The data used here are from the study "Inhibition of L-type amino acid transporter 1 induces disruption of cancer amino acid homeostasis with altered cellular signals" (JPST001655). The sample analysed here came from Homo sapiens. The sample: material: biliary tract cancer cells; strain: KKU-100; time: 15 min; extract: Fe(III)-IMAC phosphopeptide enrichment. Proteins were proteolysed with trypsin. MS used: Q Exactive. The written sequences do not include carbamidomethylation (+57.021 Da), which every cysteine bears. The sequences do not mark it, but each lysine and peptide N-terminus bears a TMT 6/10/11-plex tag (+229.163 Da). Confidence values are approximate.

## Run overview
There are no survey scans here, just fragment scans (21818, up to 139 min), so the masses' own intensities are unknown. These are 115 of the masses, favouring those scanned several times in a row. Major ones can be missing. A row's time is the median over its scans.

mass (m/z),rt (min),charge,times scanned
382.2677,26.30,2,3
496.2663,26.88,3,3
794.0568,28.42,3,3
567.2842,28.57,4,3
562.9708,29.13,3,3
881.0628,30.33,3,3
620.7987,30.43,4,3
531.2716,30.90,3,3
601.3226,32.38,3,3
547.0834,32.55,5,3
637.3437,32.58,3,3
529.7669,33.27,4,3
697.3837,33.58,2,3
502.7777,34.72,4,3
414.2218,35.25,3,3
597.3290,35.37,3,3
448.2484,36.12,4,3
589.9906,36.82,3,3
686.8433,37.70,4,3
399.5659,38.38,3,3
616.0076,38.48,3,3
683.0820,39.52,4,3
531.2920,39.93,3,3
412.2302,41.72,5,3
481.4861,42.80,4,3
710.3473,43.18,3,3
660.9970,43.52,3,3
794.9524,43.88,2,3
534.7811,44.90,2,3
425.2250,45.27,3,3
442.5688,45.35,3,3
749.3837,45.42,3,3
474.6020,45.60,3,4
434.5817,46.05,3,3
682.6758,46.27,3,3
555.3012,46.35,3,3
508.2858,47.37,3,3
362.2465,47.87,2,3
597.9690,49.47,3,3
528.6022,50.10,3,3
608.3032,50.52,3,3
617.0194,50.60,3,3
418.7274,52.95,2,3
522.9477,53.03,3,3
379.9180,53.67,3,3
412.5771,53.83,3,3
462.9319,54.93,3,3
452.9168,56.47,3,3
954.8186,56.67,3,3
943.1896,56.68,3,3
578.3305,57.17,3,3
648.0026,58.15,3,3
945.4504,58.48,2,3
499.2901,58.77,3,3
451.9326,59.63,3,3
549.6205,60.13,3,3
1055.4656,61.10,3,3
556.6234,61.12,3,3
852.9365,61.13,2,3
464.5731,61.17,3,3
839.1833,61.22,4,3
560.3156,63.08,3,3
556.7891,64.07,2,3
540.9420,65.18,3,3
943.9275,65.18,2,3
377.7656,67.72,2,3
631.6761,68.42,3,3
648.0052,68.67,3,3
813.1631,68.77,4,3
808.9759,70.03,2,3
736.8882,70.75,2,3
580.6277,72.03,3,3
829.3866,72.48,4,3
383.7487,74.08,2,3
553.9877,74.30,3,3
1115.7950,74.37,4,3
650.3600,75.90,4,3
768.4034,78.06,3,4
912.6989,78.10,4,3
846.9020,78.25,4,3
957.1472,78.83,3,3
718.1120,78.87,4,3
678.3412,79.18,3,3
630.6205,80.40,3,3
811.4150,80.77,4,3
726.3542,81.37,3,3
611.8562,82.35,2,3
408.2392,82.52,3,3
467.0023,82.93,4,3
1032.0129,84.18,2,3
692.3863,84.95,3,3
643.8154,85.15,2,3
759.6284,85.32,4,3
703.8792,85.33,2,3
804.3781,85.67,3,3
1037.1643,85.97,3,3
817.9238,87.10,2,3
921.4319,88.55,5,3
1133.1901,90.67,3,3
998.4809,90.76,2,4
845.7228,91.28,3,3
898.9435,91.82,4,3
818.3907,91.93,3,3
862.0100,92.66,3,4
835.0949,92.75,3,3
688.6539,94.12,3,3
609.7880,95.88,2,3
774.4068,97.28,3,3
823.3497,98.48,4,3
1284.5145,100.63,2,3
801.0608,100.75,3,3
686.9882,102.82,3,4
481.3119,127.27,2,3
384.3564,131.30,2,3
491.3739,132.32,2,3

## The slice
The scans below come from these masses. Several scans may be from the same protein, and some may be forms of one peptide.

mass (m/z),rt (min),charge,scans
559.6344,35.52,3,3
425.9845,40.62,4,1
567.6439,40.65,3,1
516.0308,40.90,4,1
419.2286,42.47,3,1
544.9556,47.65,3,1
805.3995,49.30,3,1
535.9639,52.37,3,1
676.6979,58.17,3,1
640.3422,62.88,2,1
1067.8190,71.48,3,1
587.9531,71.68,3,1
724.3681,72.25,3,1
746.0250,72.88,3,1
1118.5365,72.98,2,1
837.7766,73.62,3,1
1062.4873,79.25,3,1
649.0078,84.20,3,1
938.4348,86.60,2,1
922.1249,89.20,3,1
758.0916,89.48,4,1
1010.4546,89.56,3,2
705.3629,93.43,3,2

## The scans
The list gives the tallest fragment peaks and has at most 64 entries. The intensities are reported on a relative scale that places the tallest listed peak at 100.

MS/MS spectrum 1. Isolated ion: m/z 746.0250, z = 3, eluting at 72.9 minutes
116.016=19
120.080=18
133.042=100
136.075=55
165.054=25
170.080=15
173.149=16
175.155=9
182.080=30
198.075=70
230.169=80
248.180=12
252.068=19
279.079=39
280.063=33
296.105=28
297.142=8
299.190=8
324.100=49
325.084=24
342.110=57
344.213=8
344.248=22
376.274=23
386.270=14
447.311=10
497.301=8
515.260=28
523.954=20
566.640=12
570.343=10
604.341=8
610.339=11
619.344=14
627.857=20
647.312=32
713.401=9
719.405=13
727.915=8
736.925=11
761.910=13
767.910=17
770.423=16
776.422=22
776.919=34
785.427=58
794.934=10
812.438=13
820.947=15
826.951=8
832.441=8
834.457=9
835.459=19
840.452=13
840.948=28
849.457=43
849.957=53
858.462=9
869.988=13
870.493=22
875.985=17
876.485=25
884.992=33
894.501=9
Candidate: RGALS(+79.97)SSLRDLSDAGVCY, 55%; else RGALSS(+79.97)SLRDLSDAGVCY, 25%; else RGALSSS(+79.97)LRDLSDAGVCY, 15%
The site of the modification is ambiguous.
Peak identities, taking the likeliest candidate: 133.042 [imm(C(cam))], 230.169 [whole tag], 785.427 [b13-98^2+], 342.110 [y2], 136.075 [imm(Y)], 849.957 [b15-98^2+ M+1], 324.100 [y2-18], 849.457 [b15-98^2+], 182.080 [y1], 870.493 [b7-98], 627.857 [b10-98^2+], 820.947 [b14-98^2+], 386.270 [b1], 570.343 [b9-98^2+], 727.915 [b12-98^2+], 497.301 [b3-17]

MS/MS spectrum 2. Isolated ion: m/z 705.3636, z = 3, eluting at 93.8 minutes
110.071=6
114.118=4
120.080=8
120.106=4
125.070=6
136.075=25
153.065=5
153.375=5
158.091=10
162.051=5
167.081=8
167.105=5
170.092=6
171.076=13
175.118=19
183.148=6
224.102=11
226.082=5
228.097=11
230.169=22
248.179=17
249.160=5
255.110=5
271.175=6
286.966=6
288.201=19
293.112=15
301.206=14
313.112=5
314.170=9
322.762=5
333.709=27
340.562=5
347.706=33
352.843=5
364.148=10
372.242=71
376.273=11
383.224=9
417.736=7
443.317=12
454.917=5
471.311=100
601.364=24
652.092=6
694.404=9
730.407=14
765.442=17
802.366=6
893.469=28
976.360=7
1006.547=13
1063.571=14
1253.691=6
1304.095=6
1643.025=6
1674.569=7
Candidate: AAVPS(+79.97)GASTGIYEALELR, 99%
Peak identities: 471.311 [b3], 372.242 [b2], 893.469 [y7], 136.075 [imm(Y)], 601.364 [y5], 230.169 [whole tag], 288.201 [y2], 175.118 [y1], 765.442 [b7-98], 293.112 [internal YE], 730.407 [y6], 301.206 [b1], 1063.571 [y9], 1006.547 [y8], 443.317 [a3], 158.091 [y1-17], 364.148 [internal YEA], 314.170 [internal EAL], 694.404 [b6-98], 271.175 [y2-17]

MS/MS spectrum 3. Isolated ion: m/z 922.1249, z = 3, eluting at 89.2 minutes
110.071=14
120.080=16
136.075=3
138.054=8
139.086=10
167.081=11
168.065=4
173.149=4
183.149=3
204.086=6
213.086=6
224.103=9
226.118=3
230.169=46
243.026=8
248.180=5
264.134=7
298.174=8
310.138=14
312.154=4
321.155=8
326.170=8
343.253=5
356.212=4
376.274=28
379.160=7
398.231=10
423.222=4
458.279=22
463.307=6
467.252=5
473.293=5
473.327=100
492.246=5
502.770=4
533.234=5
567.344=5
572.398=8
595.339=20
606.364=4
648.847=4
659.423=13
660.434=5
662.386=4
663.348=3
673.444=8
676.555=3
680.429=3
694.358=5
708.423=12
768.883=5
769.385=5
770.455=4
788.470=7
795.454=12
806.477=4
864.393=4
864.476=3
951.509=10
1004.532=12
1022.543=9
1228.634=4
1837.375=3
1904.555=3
Candidate: IDHLSSS(+79.97)APGS(+79.97)PPDLLESVPK, 70%; else IDHLSS(+79.97)SAPGS(+79.97)PPDLLESVPK, 30%
The site of the modification is ambiguous.
Peak identities, taking the likeliest candidate: 473.327 [y2], 230.169 [whole tag], 376.274 [y1], 458.279 [b2], 595.339 [b3], 110.071 [imm(H)], 310.138 [internal PPD], 659.423 [y4], 795.454 [b5], 708.423 [b4], 398.231 [b5^2+], 951.509 [b7-98], 1022.543 [b8-98], 572.398 [y3], 326.170 [internal PDL], 298.174 [b3^2+], 788.470 [y5], 213.086 [internal PD], 567.344 [a3], 343.253 [b1], 770.455 [y5-18], 662.386 [y10^2+], 423.222 [internal PPDL], 864.476 [b6-18], 680.429 [a4], 226.118 [internal APG]

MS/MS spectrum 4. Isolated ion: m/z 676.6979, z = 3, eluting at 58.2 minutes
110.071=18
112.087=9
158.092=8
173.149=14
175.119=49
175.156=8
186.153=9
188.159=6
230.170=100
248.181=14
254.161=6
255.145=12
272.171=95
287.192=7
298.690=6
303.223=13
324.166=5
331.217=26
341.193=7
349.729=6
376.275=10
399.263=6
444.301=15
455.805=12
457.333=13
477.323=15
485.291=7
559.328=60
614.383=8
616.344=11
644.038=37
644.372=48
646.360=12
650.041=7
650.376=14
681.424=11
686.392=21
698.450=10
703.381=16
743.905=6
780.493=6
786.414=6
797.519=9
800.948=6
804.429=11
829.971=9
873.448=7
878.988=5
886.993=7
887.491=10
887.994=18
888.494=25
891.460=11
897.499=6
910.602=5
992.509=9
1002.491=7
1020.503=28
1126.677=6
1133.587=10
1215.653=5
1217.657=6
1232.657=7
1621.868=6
Candidate: TLDSGTSEIVKS(+79.97)PR, 99%
Peak identities: 230.170 [whole tag], 272.171 [y2], 559.328 [b3], 175.119 [y1], 644.372 [p-98^3+ M+1], 644.038 [p-98^3+], 1020.503 [b8], 331.217 [b1], 686.392 [y11-98^2+], 703.381 [b5], 444.301 [b2], 303.223 [a1], 457.333 [internal VK], 255.145 [y2-17], 646.360 [b4], 455.805 [y6-98^2+], 891.460 [b7], 804.429 [b6], 698.450 [y4-98], 1133.587 [b9], 797.519 [y5-98], 829.971 [b12-98^2+], 992.509 [a8], 112.087 [imm(R-17)], 158.092 [y1-17], 1002.491 [b8-18], 341.193 [y3-98], 873.448 [b7-18], 1232.657 [b10], 786.414 [b6-18], 349.729 [y4-98^2+], 1126.677 [y8-98], 399.263 [y5-98^2+], 743.905 [y12-98^2+], 254.161 [y2-18], 910.602 [y6-98]

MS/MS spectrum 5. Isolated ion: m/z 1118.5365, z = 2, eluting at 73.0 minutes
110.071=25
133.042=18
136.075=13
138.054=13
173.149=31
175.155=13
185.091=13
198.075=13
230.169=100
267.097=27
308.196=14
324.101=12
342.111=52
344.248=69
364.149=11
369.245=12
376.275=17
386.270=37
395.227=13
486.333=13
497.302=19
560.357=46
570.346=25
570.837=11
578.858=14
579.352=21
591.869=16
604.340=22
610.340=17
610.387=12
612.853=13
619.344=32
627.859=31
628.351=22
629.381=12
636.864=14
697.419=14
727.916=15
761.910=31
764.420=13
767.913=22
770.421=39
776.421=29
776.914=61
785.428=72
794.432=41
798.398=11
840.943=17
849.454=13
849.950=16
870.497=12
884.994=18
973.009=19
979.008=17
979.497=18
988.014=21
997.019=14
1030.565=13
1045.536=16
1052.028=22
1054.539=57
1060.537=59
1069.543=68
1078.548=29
Candidate: RGALSSSLRDLS(+79.97)DAGVCY, 55%; else RGALSSS(+79.97)LRDLSDAGVCY, 20%; else RGALSS(+79.97)SLRDLSDAGVCY, 10%
The site of the modification is ambiguous.
Peak identities, taking the likeliest candidate: 230.169 [whole tag], 785.428 [b13-98^2+], 1069.543 [p-98^2+], 776.914 [b12^2+], 342.111 [y2], 386.270 [b1], 627.859 [b10-18^2+], 570.346 [b9-18^2+], 628.351 [b10-17^2+], 579.352 [b9^2+], 497.302 [b3-17], 133.042 [imm(C(cam))], 979.008 [b17-98^2+], 849.950 [b15-98^2+ M+1], 727.916 [b12-98^2+], 636.864 [b10^2+], 697.419 [b5-17], 849.454 [b15-98^2+], 486.333 [a3], 136.075 [imm(Y)], 870.497 [b7-18], 610.387 [b4-17], 324.101 [y2-18], 570.837 [b9-17^2+]

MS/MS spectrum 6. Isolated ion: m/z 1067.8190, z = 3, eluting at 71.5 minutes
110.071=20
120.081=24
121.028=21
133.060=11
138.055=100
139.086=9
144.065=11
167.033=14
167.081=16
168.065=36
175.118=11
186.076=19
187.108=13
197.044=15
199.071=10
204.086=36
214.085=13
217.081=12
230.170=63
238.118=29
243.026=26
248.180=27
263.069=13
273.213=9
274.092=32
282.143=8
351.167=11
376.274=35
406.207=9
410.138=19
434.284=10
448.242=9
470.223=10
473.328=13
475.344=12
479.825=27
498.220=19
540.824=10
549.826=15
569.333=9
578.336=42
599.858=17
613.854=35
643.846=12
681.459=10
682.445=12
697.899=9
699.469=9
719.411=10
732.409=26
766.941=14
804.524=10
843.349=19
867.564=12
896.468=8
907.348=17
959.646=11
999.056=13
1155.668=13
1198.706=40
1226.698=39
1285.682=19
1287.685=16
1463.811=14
Candidate: RLLSPAGSSGAPAS(+79.97)PACSSPPSSEFM(+15.99)DVN, 85%
Peak identities: 230.170 [whole tag], 578.336 [b10^2+], 1198.706 [a11], 1226.698 [b11], 613.854 [b11^2+], 732.409 [b14-98^2+], 120.081 [imm(F)], 410.138 [internal FM(+15.99)D], 498.220 [internal PPSSE], 549.826 [b9^2+], 1463.811 [b14-98], 1155.668 [b10], 682.445 [b4-17], 867.564 [b6], 133.060 [y1], 434.284 [b6^2+], 540.824 [b9-18^2+], 681.459 [b4-18], 569.333 [b10-18^2+], 699.469 [b4], 697.899 [b13^2+], 282.143 [internal SPP], 896.468 [b17-98^2+]

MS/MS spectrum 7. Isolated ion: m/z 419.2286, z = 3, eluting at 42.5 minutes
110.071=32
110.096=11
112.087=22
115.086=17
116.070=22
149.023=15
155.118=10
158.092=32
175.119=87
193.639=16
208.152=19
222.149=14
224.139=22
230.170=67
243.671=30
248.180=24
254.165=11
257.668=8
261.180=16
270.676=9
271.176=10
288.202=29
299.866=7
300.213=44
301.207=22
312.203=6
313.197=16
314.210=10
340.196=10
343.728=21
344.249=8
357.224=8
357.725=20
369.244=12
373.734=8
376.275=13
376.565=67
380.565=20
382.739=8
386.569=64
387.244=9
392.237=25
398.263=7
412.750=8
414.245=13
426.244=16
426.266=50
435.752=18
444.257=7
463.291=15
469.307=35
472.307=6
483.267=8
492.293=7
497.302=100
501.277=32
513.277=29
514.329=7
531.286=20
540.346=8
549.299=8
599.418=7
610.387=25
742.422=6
Candidate: RGALSSS(+79.97)LR, 50%; else RGALSS(+79.97)SLR, 45%
The site of the modification is ambiguous.
Peak identities, taking the likeliest candidate: 497.302 [b3-17], 175.119 [y1], 230.170 [whole tag], 386.569 [p-98^3+], 426.266 [b2-17], 158.092 [y1-17], 288.202 [y2], 392.237 [b6-18^2+], 610.387 [b4-17], 112.087 [imm(R-17)], 531.286 [y5-98], 357.725 [b5^2+], 435.752 [b7-98^2+], 193.639 [b1^2+], 222.149 [b2^2+], 314.210 [b4^2+], 271.176 [y2-17], 357.224 [y3-98], 257.668 [b3^2+], 492.293 [b8-98^2+], 514.329 [b3], 444.257 [y4-98]

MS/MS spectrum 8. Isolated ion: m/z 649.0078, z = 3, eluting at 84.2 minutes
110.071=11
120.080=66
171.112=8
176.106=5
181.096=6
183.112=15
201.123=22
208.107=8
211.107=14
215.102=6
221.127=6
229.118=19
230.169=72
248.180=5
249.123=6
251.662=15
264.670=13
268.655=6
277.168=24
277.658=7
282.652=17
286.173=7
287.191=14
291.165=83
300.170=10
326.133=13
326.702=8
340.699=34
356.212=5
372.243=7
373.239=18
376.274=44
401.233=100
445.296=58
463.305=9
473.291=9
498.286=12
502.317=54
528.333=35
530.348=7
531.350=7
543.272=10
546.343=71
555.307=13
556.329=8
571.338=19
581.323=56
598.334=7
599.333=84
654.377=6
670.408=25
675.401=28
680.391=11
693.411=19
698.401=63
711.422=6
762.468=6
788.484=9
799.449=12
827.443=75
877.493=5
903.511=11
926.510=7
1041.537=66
Candidate: GNPTVEVDLFTS(+79.97)K, 95%; else GNPTVEVDLFT(+79.97)SK, 5%
The site of the modification is ambiguous.
Peak identities, taking the likeliest candidate: 401.233 [b2], 599.333 [b4], 827.443 [b6], 230.169 [whole tag], 546.343 [y3-98], 120.080 [imm(F)], 1041.537 [b8], 698.401 [b5], 445.296 [y2-98], 581.323 [b4-18], 376.274 [y1], 670.408 [a5], 201.123 [internal TV], 571.338 [a4], 693.411 [y4-98], 229.118 [internal VE], 373.239 [a2], 183.112 [internal TV-18], 211.107 [internal VE-18], 287.191 [b1], 498.286 [b3], 799.449 [a6], 680.391 [b5-18], 543.272 [y2], 926.510 [b7], 215.102 [internal VD], 249.123 [internal FT], 221.127 [internal FT-28]

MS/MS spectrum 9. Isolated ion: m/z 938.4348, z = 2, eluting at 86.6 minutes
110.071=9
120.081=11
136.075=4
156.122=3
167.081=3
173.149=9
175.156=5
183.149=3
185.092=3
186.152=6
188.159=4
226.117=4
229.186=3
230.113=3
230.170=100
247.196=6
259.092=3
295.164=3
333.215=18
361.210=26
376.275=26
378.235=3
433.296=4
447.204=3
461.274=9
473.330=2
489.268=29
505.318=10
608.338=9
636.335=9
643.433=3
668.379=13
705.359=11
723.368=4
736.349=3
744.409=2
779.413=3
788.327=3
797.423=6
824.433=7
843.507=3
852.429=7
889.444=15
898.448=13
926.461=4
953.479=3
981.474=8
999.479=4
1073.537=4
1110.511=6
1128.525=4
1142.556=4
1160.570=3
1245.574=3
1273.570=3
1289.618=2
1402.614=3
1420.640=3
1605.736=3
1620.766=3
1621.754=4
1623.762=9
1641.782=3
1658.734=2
Candidate: MQFS(+79.97)FEEYEK, 99%
Peak identities: 230.170 [whole tag], 489.268 [b2], 376.275 [y1], 361.210 [b1], 333.215 [a1], 889.444 [p-98^2+], 668.379 [y3], 120.081 [imm(F)], 705.359 [b4-98], 505.318 [y2], 608.338 [a3], 636.335 [b3], 461.274 [a2], 981.474 [b6-98], 852.429 [b5-98], 797.423 [y4], 1110.511 [b7-98], 1142.556 [y7-98], 926.461 [y5], 136.075 [imm(Y)], 1073.537 [y6], 1402.614 [b9-98], 1273.570 [b8-98], 779.413 [y4-18], 259.092 [internal EE], 1289.618 [y8-98]

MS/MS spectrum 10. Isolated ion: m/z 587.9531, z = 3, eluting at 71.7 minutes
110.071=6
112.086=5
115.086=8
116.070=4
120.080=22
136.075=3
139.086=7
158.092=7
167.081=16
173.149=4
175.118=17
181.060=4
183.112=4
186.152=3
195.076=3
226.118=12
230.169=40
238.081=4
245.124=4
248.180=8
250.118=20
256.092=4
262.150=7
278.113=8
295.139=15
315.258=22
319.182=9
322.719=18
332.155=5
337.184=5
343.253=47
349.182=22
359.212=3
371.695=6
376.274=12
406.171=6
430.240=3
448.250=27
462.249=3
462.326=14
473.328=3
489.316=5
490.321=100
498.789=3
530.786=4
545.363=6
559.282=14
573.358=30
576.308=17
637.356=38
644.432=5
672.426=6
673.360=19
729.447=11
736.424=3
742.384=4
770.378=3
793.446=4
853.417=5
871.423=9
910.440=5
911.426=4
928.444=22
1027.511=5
Candidate: IFM(+15.99)VGES(+79.97)PQVSSR, 99%
Peak identities: 490.321 [b2], 343.253 [b1], 230.169 [whole tag], 637.356 [b3], 573.358 [b3-64], 448.250 [y4], 315.258 [a1], 120.080 [imm(F)], 928.444 [y9-98], 349.182 [y3], 673.360 [y6], 576.308 [y5], 175.118 [y1], 462.326 [a2], 559.282 [y5-17], 226.118 [internal PQ], 729.447 [b5-64], 871.423 [y8-98], 158.092 [y1-17], 262.150 [y2], 672.426 [b4-64], 371.695 [y7-98^2+], 337.184 [y6^2+], 332.155 [y3-17], 1027.511 [y10-98], 112.086 [imm(R-17)], 793.446 [b5], 742.384 [y7-98], 245.124 [y2-17], 736.424 [b4], 430.240 [y4-18]

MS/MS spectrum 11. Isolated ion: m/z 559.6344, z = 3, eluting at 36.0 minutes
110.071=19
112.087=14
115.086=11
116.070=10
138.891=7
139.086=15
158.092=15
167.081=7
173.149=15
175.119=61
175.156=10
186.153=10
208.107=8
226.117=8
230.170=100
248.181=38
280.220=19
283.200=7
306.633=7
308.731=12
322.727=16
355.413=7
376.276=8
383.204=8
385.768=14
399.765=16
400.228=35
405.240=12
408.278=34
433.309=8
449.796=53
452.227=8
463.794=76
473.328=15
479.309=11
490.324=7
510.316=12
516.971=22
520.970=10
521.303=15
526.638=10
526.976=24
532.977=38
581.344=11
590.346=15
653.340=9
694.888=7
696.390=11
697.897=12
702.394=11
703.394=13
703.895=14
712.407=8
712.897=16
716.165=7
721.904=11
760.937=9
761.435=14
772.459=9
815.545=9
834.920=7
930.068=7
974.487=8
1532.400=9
Candidate: KGPGQPSS(+79.97)PQR, 85%; else KGPGQPS(+79.97)SPQR, 10%
The site of the modification is ambiguous.
Peak identities, taking the likeliest candidate: 230.170 [whole tag], 463.794 [b5^2+], 175.119 [y1], 400.228 [y3], 526.976 [p-98^3+], 399.765 [b4^2+], 322.727 [b2^2+], 158.092 [y1-17], 590.346 [b8-98^2+], 112.087 [imm(R-17)], 653.340 [y6-98], 383.204 [y3-17]

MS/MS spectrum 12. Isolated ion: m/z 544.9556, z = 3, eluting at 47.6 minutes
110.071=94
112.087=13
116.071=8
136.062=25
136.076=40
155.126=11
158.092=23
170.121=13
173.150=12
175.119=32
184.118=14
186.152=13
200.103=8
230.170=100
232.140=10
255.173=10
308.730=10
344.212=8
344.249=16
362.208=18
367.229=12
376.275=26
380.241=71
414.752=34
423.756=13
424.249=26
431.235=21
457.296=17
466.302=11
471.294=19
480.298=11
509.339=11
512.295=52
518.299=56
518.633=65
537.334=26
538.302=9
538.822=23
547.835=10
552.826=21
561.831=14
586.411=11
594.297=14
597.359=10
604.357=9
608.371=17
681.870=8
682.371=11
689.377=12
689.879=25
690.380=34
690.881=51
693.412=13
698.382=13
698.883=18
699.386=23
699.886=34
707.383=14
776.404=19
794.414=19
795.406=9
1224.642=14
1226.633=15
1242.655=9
Candidate: GKDS(+79.97)LYAQGR, 99%
Peak identities: 230.170 [whole tag], 380.241 [b3^2+], 512.295 [p-98^3+], 136.076 [imm(Y)], 414.752 [b4-98^2+], 175.119 [y1], 158.092 [y1-17], 431.235 [y4], 552.826 [b6-98^2+], 776.404 [y7-98], 471.294 [b5-98^2+], 594.297 [y5], 707.383 [y6], 112.087 [imm(R-17)], 232.140 [y2]

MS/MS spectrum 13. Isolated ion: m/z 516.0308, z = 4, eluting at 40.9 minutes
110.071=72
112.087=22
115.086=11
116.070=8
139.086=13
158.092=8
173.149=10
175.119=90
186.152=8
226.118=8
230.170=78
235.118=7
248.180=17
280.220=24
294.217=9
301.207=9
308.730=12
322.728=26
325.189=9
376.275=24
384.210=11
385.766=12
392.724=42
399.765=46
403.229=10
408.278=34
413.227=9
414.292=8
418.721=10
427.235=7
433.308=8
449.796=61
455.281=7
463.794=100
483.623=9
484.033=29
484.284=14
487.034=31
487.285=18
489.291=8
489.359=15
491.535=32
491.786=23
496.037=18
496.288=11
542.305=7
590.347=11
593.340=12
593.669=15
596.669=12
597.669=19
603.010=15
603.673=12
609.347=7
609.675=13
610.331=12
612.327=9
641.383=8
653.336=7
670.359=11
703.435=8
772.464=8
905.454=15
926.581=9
Against scan 11, the neutral mass is about 384.21 Da heavier. Shared peaks include scan 11's b2^2+, b4^2+, b5^2+ and y1.
Candidate: KGPGQPSS(+79.97)PQRLDR, 95%
Peak identities: 463.794 [b5^2+], 175.119 [y1], 230.170 [whole tag], 399.765 [b4^2+], 392.724 [y6^2+], 491.535 [p-98^4+], 322.728 [b2^2+], 491.786 [p-98^4+ M+1], 112.087 [imm(R-17)], 610.331 [internal PQRLD], 590.347 [b8-98^2+], 384.210 [y6-17^2+], 670.359 [y5-17], 403.229 [y3], 294.217 [b1^2+], 926.581 [b5], 158.092 [y1-17], 542.305 [y4-17], 427.235 [y7-98^2+], 455.281 [b5-17^2+]

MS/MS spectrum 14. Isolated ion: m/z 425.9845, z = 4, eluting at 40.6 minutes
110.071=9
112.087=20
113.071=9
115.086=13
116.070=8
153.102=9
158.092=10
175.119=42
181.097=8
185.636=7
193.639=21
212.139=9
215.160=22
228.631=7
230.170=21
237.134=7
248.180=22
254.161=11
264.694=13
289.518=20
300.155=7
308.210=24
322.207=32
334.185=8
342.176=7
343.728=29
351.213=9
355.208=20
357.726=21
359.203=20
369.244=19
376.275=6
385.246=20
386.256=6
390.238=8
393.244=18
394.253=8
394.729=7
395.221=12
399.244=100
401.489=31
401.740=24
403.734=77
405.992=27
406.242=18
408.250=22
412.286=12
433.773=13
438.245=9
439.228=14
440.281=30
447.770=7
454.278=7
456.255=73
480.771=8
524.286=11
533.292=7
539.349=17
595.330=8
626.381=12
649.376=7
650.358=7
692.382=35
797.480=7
Candidate: RAVSAT(+79.97)PPRPPSR, 99%
Peak identities: 399.244 [b6-98^2+], 403.734 [y7^2+], 456.255 [y4], 175.119 [y1], 692.382 [y6-17], 322.207 [b4^2+], 401.489 [p-98^4+], 440.281 [b2-17], 401.740 [p-98^4+ M+1], 357.726 [b5^2+], 230.170 [whole tag], 193.639 [b1^2+], 359.203 [y3], 112.087 [imm(R-17)], 355.208 [y6^2+], 539.349 [b3-17], 626.381 [b4-17], 395.221 [y7-17^2+], 524.286 [y10-98^2+], 254.161 [internal PR], 158.092 [y1-17], 438.245 [y4-18], 351.213 [internal PPR], 595.330 [y5-17], 480.771 [y9-98^2+], 342.176 [y3-17], 228.631 [y4^2+], 394.729 [y7-18^2+], 797.480 [b6-98], 447.770 [b7-98^2+]

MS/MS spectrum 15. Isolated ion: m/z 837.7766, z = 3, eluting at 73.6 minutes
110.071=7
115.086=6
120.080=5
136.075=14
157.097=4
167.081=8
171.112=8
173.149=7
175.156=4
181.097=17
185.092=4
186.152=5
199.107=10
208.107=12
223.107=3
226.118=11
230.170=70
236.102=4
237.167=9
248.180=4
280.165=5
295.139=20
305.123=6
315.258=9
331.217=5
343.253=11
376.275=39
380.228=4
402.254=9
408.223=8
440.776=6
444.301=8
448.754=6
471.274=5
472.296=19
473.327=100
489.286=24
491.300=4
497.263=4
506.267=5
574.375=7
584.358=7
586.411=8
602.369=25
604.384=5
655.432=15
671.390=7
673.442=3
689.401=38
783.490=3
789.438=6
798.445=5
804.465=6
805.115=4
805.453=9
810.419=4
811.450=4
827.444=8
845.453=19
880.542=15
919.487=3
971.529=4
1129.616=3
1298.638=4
Candidate: LEPGS(+79.97)DVEVKDAELDK, 99%
Peak identities: 230.170 [whole tag], 376.275 [y1], 472.296 [b2], 343.253 [b1], 315.258 [a1], 805.453 [p-98^3+ M+1], 444.301 [a2], 804.465 [y5], 604.384 [y3], 971.529 [y14-98^2+], 805.115 [p-98^3+], 810.419 [b6-98], 491.300 [y2], 919.487 [y6]

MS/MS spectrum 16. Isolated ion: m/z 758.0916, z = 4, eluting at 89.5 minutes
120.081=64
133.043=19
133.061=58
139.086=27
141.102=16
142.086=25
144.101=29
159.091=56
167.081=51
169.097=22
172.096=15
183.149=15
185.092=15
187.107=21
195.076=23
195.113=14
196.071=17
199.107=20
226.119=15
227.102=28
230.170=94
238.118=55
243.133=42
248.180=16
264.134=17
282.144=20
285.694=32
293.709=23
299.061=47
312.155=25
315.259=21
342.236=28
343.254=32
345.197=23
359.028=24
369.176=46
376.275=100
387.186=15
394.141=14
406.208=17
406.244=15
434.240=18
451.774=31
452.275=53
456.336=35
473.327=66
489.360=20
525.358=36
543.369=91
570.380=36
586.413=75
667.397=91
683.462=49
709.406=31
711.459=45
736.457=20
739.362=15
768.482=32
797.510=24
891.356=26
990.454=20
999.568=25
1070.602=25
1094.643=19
Candidate: LLSPAGSSGAPAS(+79.97)PACSSPPSSEFMDVN, 45%; else LLSPAGSSGAPASPACSS(+79.97)PPSSEFMDVN, 20%; else LLSPAGSSGAPASPACSSPPS(+79.97)SEFMDVN, 10%; else LLSPAGSSGAPASPACSSPPSS(+79.97)EFMDVN, 10%
The site of the modification is ambiguous.
Peak identities, taking the likeliest candidate: 230.170 [whole tag], 543.369 [b3], 120.081 [imm(F)], 133.061 [y1], 683.462 [a5], 369.176 [internal SSPP], 711.459 [b5], 525.358 [b3-18], 456.336 [b2], 343.254 [b1], 768.482 [b6], 1070.602 [b10], 999.568 [b9], 315.259 [a1], 282.144 [internal SPP], 133.043 [imm(C(cam))], 264.134 [internal SPP-18], 226.119 [internal PAG], 394.141 [internal FMD]

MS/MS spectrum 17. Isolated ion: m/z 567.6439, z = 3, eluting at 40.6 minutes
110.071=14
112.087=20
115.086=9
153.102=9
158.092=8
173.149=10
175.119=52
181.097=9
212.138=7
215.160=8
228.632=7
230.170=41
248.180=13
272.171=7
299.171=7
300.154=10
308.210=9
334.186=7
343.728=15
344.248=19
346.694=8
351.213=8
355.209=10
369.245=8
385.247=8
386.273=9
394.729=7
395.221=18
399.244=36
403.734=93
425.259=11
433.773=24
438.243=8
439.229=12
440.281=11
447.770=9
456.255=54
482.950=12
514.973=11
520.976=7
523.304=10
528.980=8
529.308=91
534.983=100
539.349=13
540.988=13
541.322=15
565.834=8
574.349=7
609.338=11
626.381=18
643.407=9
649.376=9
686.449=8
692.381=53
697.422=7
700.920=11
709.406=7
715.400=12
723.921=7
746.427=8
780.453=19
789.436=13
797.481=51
Same neutral mass as scan 14, in a different charge state and at about the same time. Shared peaks include that scan's y1, y4, y4^2+, y6^2+ and y7^2+.
Candidate: RAVSAT(+79.97)PPRPPSR, 99%
Peak identities: 534.983 [p-98^3+], 403.734 [y7^2+], 456.255 [y4], 692.381 [y6-17], 175.119 [y1], 797.481 [b6-98], 230.170 [whole tag], 399.244 [b6-98^2+], 112.087 [imm(R-17)], 626.381 [b4-17], 395.221 [y7-17^2+], 539.349 [b3-17], 789.436 [y7-17], 439.229 [y4-17], 609.338 [y12-98^2+], 440.281 [b2-17], 355.209 [y6^2+], 386.273 [b1], 643.407 [b4], 447.770 [b7-98^2+], 438.243 [y4-18], 158.092 [y1-17], 346.694 [y6-17^2+], 351.213 [internal PPR], 709.406 [y6], 697.422 [b5-17], 574.349 [b9-98^2+], 394.729 [y7-18^2+], 228.632 [y4^2+]

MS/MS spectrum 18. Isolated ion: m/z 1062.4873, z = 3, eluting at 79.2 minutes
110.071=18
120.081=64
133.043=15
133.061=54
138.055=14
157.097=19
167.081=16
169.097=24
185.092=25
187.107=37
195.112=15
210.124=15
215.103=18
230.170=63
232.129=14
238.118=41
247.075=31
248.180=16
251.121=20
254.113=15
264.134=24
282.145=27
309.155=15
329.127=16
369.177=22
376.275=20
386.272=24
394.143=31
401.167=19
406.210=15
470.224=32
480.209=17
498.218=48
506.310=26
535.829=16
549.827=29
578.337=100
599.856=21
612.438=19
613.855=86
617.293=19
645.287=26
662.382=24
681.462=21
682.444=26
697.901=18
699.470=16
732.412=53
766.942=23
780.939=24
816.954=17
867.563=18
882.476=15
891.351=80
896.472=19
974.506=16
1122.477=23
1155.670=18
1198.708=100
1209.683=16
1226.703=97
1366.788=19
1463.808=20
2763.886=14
Against scan 6, this peptide measures about 16.00 Da lighter. Shared peaks include that scan's b6, b9^2+, b10, b10^2+, b11, b11^2+, b13^2+ and y1.
Candidate: RLLSPAGSSGAPAS(+79.97)PACSSPPSSEFMDVN, 99%
Peak identities: 578.337 [b10^2+], 1198.708 [a11], 1226.703 [b11], 613.855 [b11^2+], 120.081 [imm(F)], 230.170 [whole tag], 133.061 [y1], 732.412 [b14-98^2+], 498.218 [internal PPSSE], 394.143 [internal FMD], 247.075 [internal MD], 549.827 [b9^2+], 282.145 [internal SPP], 506.310 [b8^2+], 645.287 [internal PPSSEF], 682.444 [b4-17], 185.092 [internal SP], 386.272 [b1], 780.939 [b15-98^2+], 264.134 [internal SPP-18], 662.382 [b12^2+], 169.097 [internal PA], 1122.477 [y10], 369.177 [internal SSPP], 681.462 [b4-18], 1463.808 [b14-98], 157.097 [internal SP-28], 612.438 [b3], 896.472 [b17-98^2+], 401.167 [internal PSSE], 697.901 [b13^2+], 1155.670 [b10], 867.563 [b6], 215.103 [y2-17], 1209.683 [b11-17], 699.470 [b4], 167.081 [internal SP-18], 329.127 [internal PAC], 195.112 [internal PP], 133.043 [imm(C(cam))], 232.129 [y2]

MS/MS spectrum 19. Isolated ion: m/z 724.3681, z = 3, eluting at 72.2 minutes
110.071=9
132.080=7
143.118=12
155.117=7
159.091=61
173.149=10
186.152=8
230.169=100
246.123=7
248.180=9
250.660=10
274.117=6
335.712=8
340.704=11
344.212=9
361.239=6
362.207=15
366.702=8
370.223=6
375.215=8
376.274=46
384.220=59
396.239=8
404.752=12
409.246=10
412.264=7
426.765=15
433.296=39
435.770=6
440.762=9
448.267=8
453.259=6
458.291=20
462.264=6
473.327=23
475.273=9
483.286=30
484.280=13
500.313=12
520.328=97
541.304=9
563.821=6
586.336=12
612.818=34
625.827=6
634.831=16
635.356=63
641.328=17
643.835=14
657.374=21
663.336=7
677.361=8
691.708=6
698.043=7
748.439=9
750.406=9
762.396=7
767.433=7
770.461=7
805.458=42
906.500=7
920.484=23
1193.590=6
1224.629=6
Candidate: NRPT(+79.97)SISWDGLDSGK, 75%; else NRPTS(+79.97)ISWDGLDSGK, 25%
The site of the modification is ambiguous.
Peak identities, taking the likeliest candidate: 230.169 [whole tag], 520.328 [y3], 635.356 [y4], 159.091 [imm(W)], 384.220 [b5-98^2+], 376.274 [y1], 805.458 [y6], 433.296 [y2], 483.286 [b2-17], 920.484 [y7], 634.831 [b9-98^2+], 484.280 [b7-98^2+], 500.313 [b2], 340.704 [b4-98^2+], 250.660 [b2^2+], 748.439 [y5], 440.762 [b6-98^2+], 344.212 [b1], 246.123 [internal SW-28], 767.433 [b5-98], 663.336 [b10-98^2+], 274.117 [internal SW], 691.708 [p-98^3+], 1193.590 [y9]

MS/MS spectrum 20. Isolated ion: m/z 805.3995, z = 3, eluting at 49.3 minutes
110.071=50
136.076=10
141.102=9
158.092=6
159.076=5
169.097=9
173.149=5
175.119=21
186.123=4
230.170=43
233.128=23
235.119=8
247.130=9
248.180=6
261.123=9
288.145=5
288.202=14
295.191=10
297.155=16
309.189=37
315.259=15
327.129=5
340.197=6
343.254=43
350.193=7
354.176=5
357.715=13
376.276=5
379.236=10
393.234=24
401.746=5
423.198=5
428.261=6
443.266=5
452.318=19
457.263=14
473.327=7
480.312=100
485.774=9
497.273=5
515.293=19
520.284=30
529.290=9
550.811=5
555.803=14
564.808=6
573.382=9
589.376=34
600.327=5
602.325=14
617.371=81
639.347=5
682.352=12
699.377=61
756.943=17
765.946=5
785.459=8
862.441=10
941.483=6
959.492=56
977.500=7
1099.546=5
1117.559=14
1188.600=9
Candidate: LHHPAQGSAAGTPYPSSAS(+79.97)LR, 95%; else LHHPAQGSAAGTPYPSS(+79.97)ASLR, 5%
The site of the modification is ambiguous.
Peak identities, taking the likeliest candidate: 480.312 [b2], 617.371 [b3], 699.377 [y7-98], 959.492 [y9-98], 110.071 [imm(H)], 230.170 [whole tag], 343.254 [b1], 309.189 [b3^2+], 589.376 [a3], 520.284 [b8-18^2+], 393.234 [b5^2+], 233.128 [internal PY-28], 175.119 [y1], 452.318 [a2], 515.293 [y5-98], 297.155 [internal PAQ], 315.259 [a1], 1117.559 [y11-98], 288.202 [y2], 555.803 [b9-18^2+], 457.263 [b6^2+], 602.325 [y6-98], 357.715 [b4^2+], 136.076 [imm(Y)], 862.441 [y8-98], 169.097 [internal PA], 261.123 [internal PY], 141.102 [internal PA-28], 1188.600 [y12-98], 485.774 [b7^2+], 529.290 [b8^2+], 235.119 [internal HP], 785.459 [b5], 350.193 [y7-98^2+], 158.092 [y1-17], 564.808 [b9^2+], 428.261 [y4-98], 159.076 [internal SA], 600.327 [b10^2+], 354.176 [internal PAQG]

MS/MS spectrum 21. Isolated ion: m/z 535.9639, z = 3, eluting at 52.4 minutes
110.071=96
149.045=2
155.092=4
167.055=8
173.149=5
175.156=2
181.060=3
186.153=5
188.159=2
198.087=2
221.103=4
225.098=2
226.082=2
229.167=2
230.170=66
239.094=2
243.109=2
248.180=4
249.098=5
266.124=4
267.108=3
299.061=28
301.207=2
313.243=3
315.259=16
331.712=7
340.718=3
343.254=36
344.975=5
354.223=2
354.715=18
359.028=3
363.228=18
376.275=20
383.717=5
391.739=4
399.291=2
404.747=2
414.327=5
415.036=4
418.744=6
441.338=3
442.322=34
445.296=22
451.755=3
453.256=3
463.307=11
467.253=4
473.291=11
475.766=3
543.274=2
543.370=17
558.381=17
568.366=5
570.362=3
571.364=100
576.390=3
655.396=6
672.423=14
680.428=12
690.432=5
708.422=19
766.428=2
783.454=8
Candidate: IVEHQNLS(+79.97)K, 99%
Peak identities: 571.364 [b3], 110.071 [imm(H)], 230.170 [whole tag], 343.254 [b1], 442.322 [b2], 445.296 [y2-98], 376.275 [y1], 708.422 [b4], 354.715 [b4^2+], 558.381 [y3-98], 543.370 [a3], 315.259 [a1], 672.423 [y4-98], 680.428 [a4], 418.744 [b5^2+], 249.098 [internal EH-18], 414.327 [a2], 467.253 [b6-17^2+], 266.124 [internal HQ], 475.766 [b6^2+], 267.108 [internal EH], 543.274 [y2], 243.109 [internal QN]

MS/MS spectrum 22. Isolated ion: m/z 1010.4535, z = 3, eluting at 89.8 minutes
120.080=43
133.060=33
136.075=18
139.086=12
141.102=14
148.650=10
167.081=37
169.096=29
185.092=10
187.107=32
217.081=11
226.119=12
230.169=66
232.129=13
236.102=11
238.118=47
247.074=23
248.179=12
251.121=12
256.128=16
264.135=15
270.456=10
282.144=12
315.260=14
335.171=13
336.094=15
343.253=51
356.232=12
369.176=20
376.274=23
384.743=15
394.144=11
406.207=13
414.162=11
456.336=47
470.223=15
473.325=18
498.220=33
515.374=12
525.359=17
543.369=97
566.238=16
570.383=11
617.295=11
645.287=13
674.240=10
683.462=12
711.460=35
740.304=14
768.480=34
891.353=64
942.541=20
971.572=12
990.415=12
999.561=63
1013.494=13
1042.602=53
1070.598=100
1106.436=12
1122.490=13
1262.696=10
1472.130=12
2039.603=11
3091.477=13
Against scan 18, this peptide measures about 156.10 Da lighter. Shared peaks include that scan's y1 and y2. Moved by the same mass: scan 18's b3 to 456.336 (b2 here), b4 to 543.369 (b3 here), b6 to 711.460 (b5 here), b10 to 999.561 (b9 here), b11 to 1070.598 (b10 here).
Candidate: LLSPAGSSGAPAS(+79.97)PACSSPPSSEFMDVN, 60%; else LLSPAGSSGAPASPACSS(+79.97)PPSSEFMDVN, 25%
The site of the modification is ambiguous.
Peak identities, taking the likeliest candidate: 1070.598 [b10], 543.369 [b3], 230.169 [whole tag], 999.561 [b9], 1042.602 [a10], 343.253 [b1], 238.118 [internal SPA-18], 456.336 [b2], 120.080 [imm(F)], 711.460 [b5], 768.480 [b6], 133.060 [y1], 498.220 [internal PPSSE], 942.541 [b8], 369.176 [internal SSPP], 525.359 [b3-18], 256.128 [internal SPA], 336.094 [internal PAS(+79.97)], 264.135 [internal SPP-18], 315.260 [a1], 645.287 [internal PPSSEF], 232.129 [y2], 515.374 [a3], 971.572 [a9], 282.144 [internal SPP], 226.119 [internal PAG], 683.462 [a5], 394.144 [internal FMD]

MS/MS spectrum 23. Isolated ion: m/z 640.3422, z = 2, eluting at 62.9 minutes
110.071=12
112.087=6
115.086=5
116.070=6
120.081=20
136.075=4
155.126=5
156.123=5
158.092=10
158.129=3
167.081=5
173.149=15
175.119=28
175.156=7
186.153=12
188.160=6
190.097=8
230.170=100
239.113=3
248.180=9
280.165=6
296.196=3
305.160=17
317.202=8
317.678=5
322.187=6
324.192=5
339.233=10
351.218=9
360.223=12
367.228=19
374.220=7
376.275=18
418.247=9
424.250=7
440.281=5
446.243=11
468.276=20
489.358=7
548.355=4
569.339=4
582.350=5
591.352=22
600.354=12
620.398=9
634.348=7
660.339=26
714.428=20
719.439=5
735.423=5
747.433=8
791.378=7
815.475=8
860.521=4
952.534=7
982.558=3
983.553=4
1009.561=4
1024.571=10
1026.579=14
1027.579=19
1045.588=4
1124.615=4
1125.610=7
Candidate: HTPS(+79.97)IIFR, 99%
Peak identities: 230.170 [whole tag], 175.119 [y1], 591.352 [p-98^2+], 714.428 [y6-98], 468.276 [b2], 120.081 [imm(F)], 367.228 [b1], 305.160 [y2-17], 110.071 [imm(H)], 158.092 [y1-17], 339.233 [a1], 418.247 [y3-17], 815.475 [y7-98], 747.433 [b5-98], 634.348 [b4-98], 374.220 [b5-98^2+], 112.087 [imm(R-17)], 322.187 [y2], 440.281 [a2], 317.678 [b4-98^2+], 860.521 [b6-98], 548.355 [y4]
Likely co-fragmented peptide: SEVDMLK (2+), giving 376.275 [y1], 446.243 [b2], 489.358 [y2], 620.398 [y3], 660.339 [b4], 735.423 [y4], 791.378 [b5]

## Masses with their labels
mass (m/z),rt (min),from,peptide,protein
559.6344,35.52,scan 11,KGPGQPSS(+79.97)PQR (site uncertain),CD2BP2
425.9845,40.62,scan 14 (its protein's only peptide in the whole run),RAVSAT(+79.97)PPRPPSR,BIRC6 (rests on one peptide)
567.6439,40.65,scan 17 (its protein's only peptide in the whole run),RAVSAT(+79.97)PPRPPSR,BIRC6 (rests on one peptide)
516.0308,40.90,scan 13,KGPGQPSS(+79.97)PQRLDR,CD2BP2
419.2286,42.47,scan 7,RGALSSS(+79.97)LR (site uncertain),IQSEC2 (or a close relative)
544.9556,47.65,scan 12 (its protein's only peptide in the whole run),GKDS(+79.97)LYAQGR,RPL36AL (rests on one peptide)
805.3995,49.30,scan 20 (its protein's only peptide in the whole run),LHHPAQGSAAGTPYPSSAS(+79.97)LR (site uncertain),DIAPH3 (rests on one peptide)
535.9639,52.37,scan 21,IVEHQNLS(+79.97)K,ESF1
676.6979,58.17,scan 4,TLDSGTSEIVKS(+79.97)PR,ESF1
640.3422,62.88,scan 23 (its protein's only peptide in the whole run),HTPS(+79.97)IIFR,PRRG4 (rests on one peptide)
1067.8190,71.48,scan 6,RLLSPAGSSGAPAS(+79.97)PACSSPPSSEFM(+15.99)DVN,USP11
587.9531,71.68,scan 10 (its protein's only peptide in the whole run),IFM(+15.99)VGES(+79.97)PQVSSR,HELB (rests on one peptide)
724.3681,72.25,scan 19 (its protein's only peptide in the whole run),NRPT(+79.97)SISWDGLDSGK (site uncertain),PEBP1 (rests on one peptide)
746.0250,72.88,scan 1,RGALS(+79.97)SSLRDLSDAGVCY (site uncertain),IQSEC2
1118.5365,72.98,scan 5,RGALSSSLRDLS(+79.97)DAGVCY (site uncertain),IQSEC2
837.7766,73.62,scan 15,LEPGS(+79.97)DVEVKDAELDK,ATAD2B
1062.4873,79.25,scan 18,RLLSPAGSSGAPAS(+79.97)PACSSPPSSEFMDVN,USP11
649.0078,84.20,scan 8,GNPTVEVDLFTS(+79.97)K (site uncertain),ENO1
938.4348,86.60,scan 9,MQFS(+79.97)FEEYEK,IQSEC2 (or a close relative)
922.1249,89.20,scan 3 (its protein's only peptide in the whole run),IDHLSSS(+79.97)APGS(+79.97)PPDLLESVPK (site uncertain),RC3H1 (rests on one peptide)
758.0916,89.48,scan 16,LLSPAGSSGAPAS(+79.97)PACSSPPSSEFMDVN (site uncertain),USP11
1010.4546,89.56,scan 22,LLSPAGSSGAPAS(+79.97)PACSSPPSSEFMDVN (uncertain),"USP11, if the peptide is right"
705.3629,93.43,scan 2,AAVPS(+79.97)GASTGIYEALELR,ENO1 (or a close relative)

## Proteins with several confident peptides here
- Scans 1, 5, 7 and 9: 3 peptides of Isoform 2 of IQ motif and SEC7 domain-containing protein 2 (IQSEC2, Q5JU85-3). These scans cover residues 185-194 and 932-949 of its 949 residues. 2 of the peptides could also come from a close relative.
- Scans 2 and 8: 2 peptides of Alpha-enolase (ENO1, P06733). These scans cover residues 16-28 and 33-50 of its 434 residues. 1 of the peptides could also come from a close relative.
- Scans 4 and 21: 2 peptides of ESF1 homolog (ESF1, Q9H501). These scans cover residues 187-200 and 728-736 of its 851 residues.
- Scans 6, 16 and 18: 2 peptides of Ubiquitin carboxyl-terminal hydrolase 11 (USP11, P51784). These scans cover residues 935-963 of its 963 residues. Scan 22 may belong here too.
- Scans 11 and 13: 2 peptides of CD2 antigen cytoplasmic tail-binding protein 2 (CD2BP2, O95400). These scans cover residues 188-201 of its 341 residues.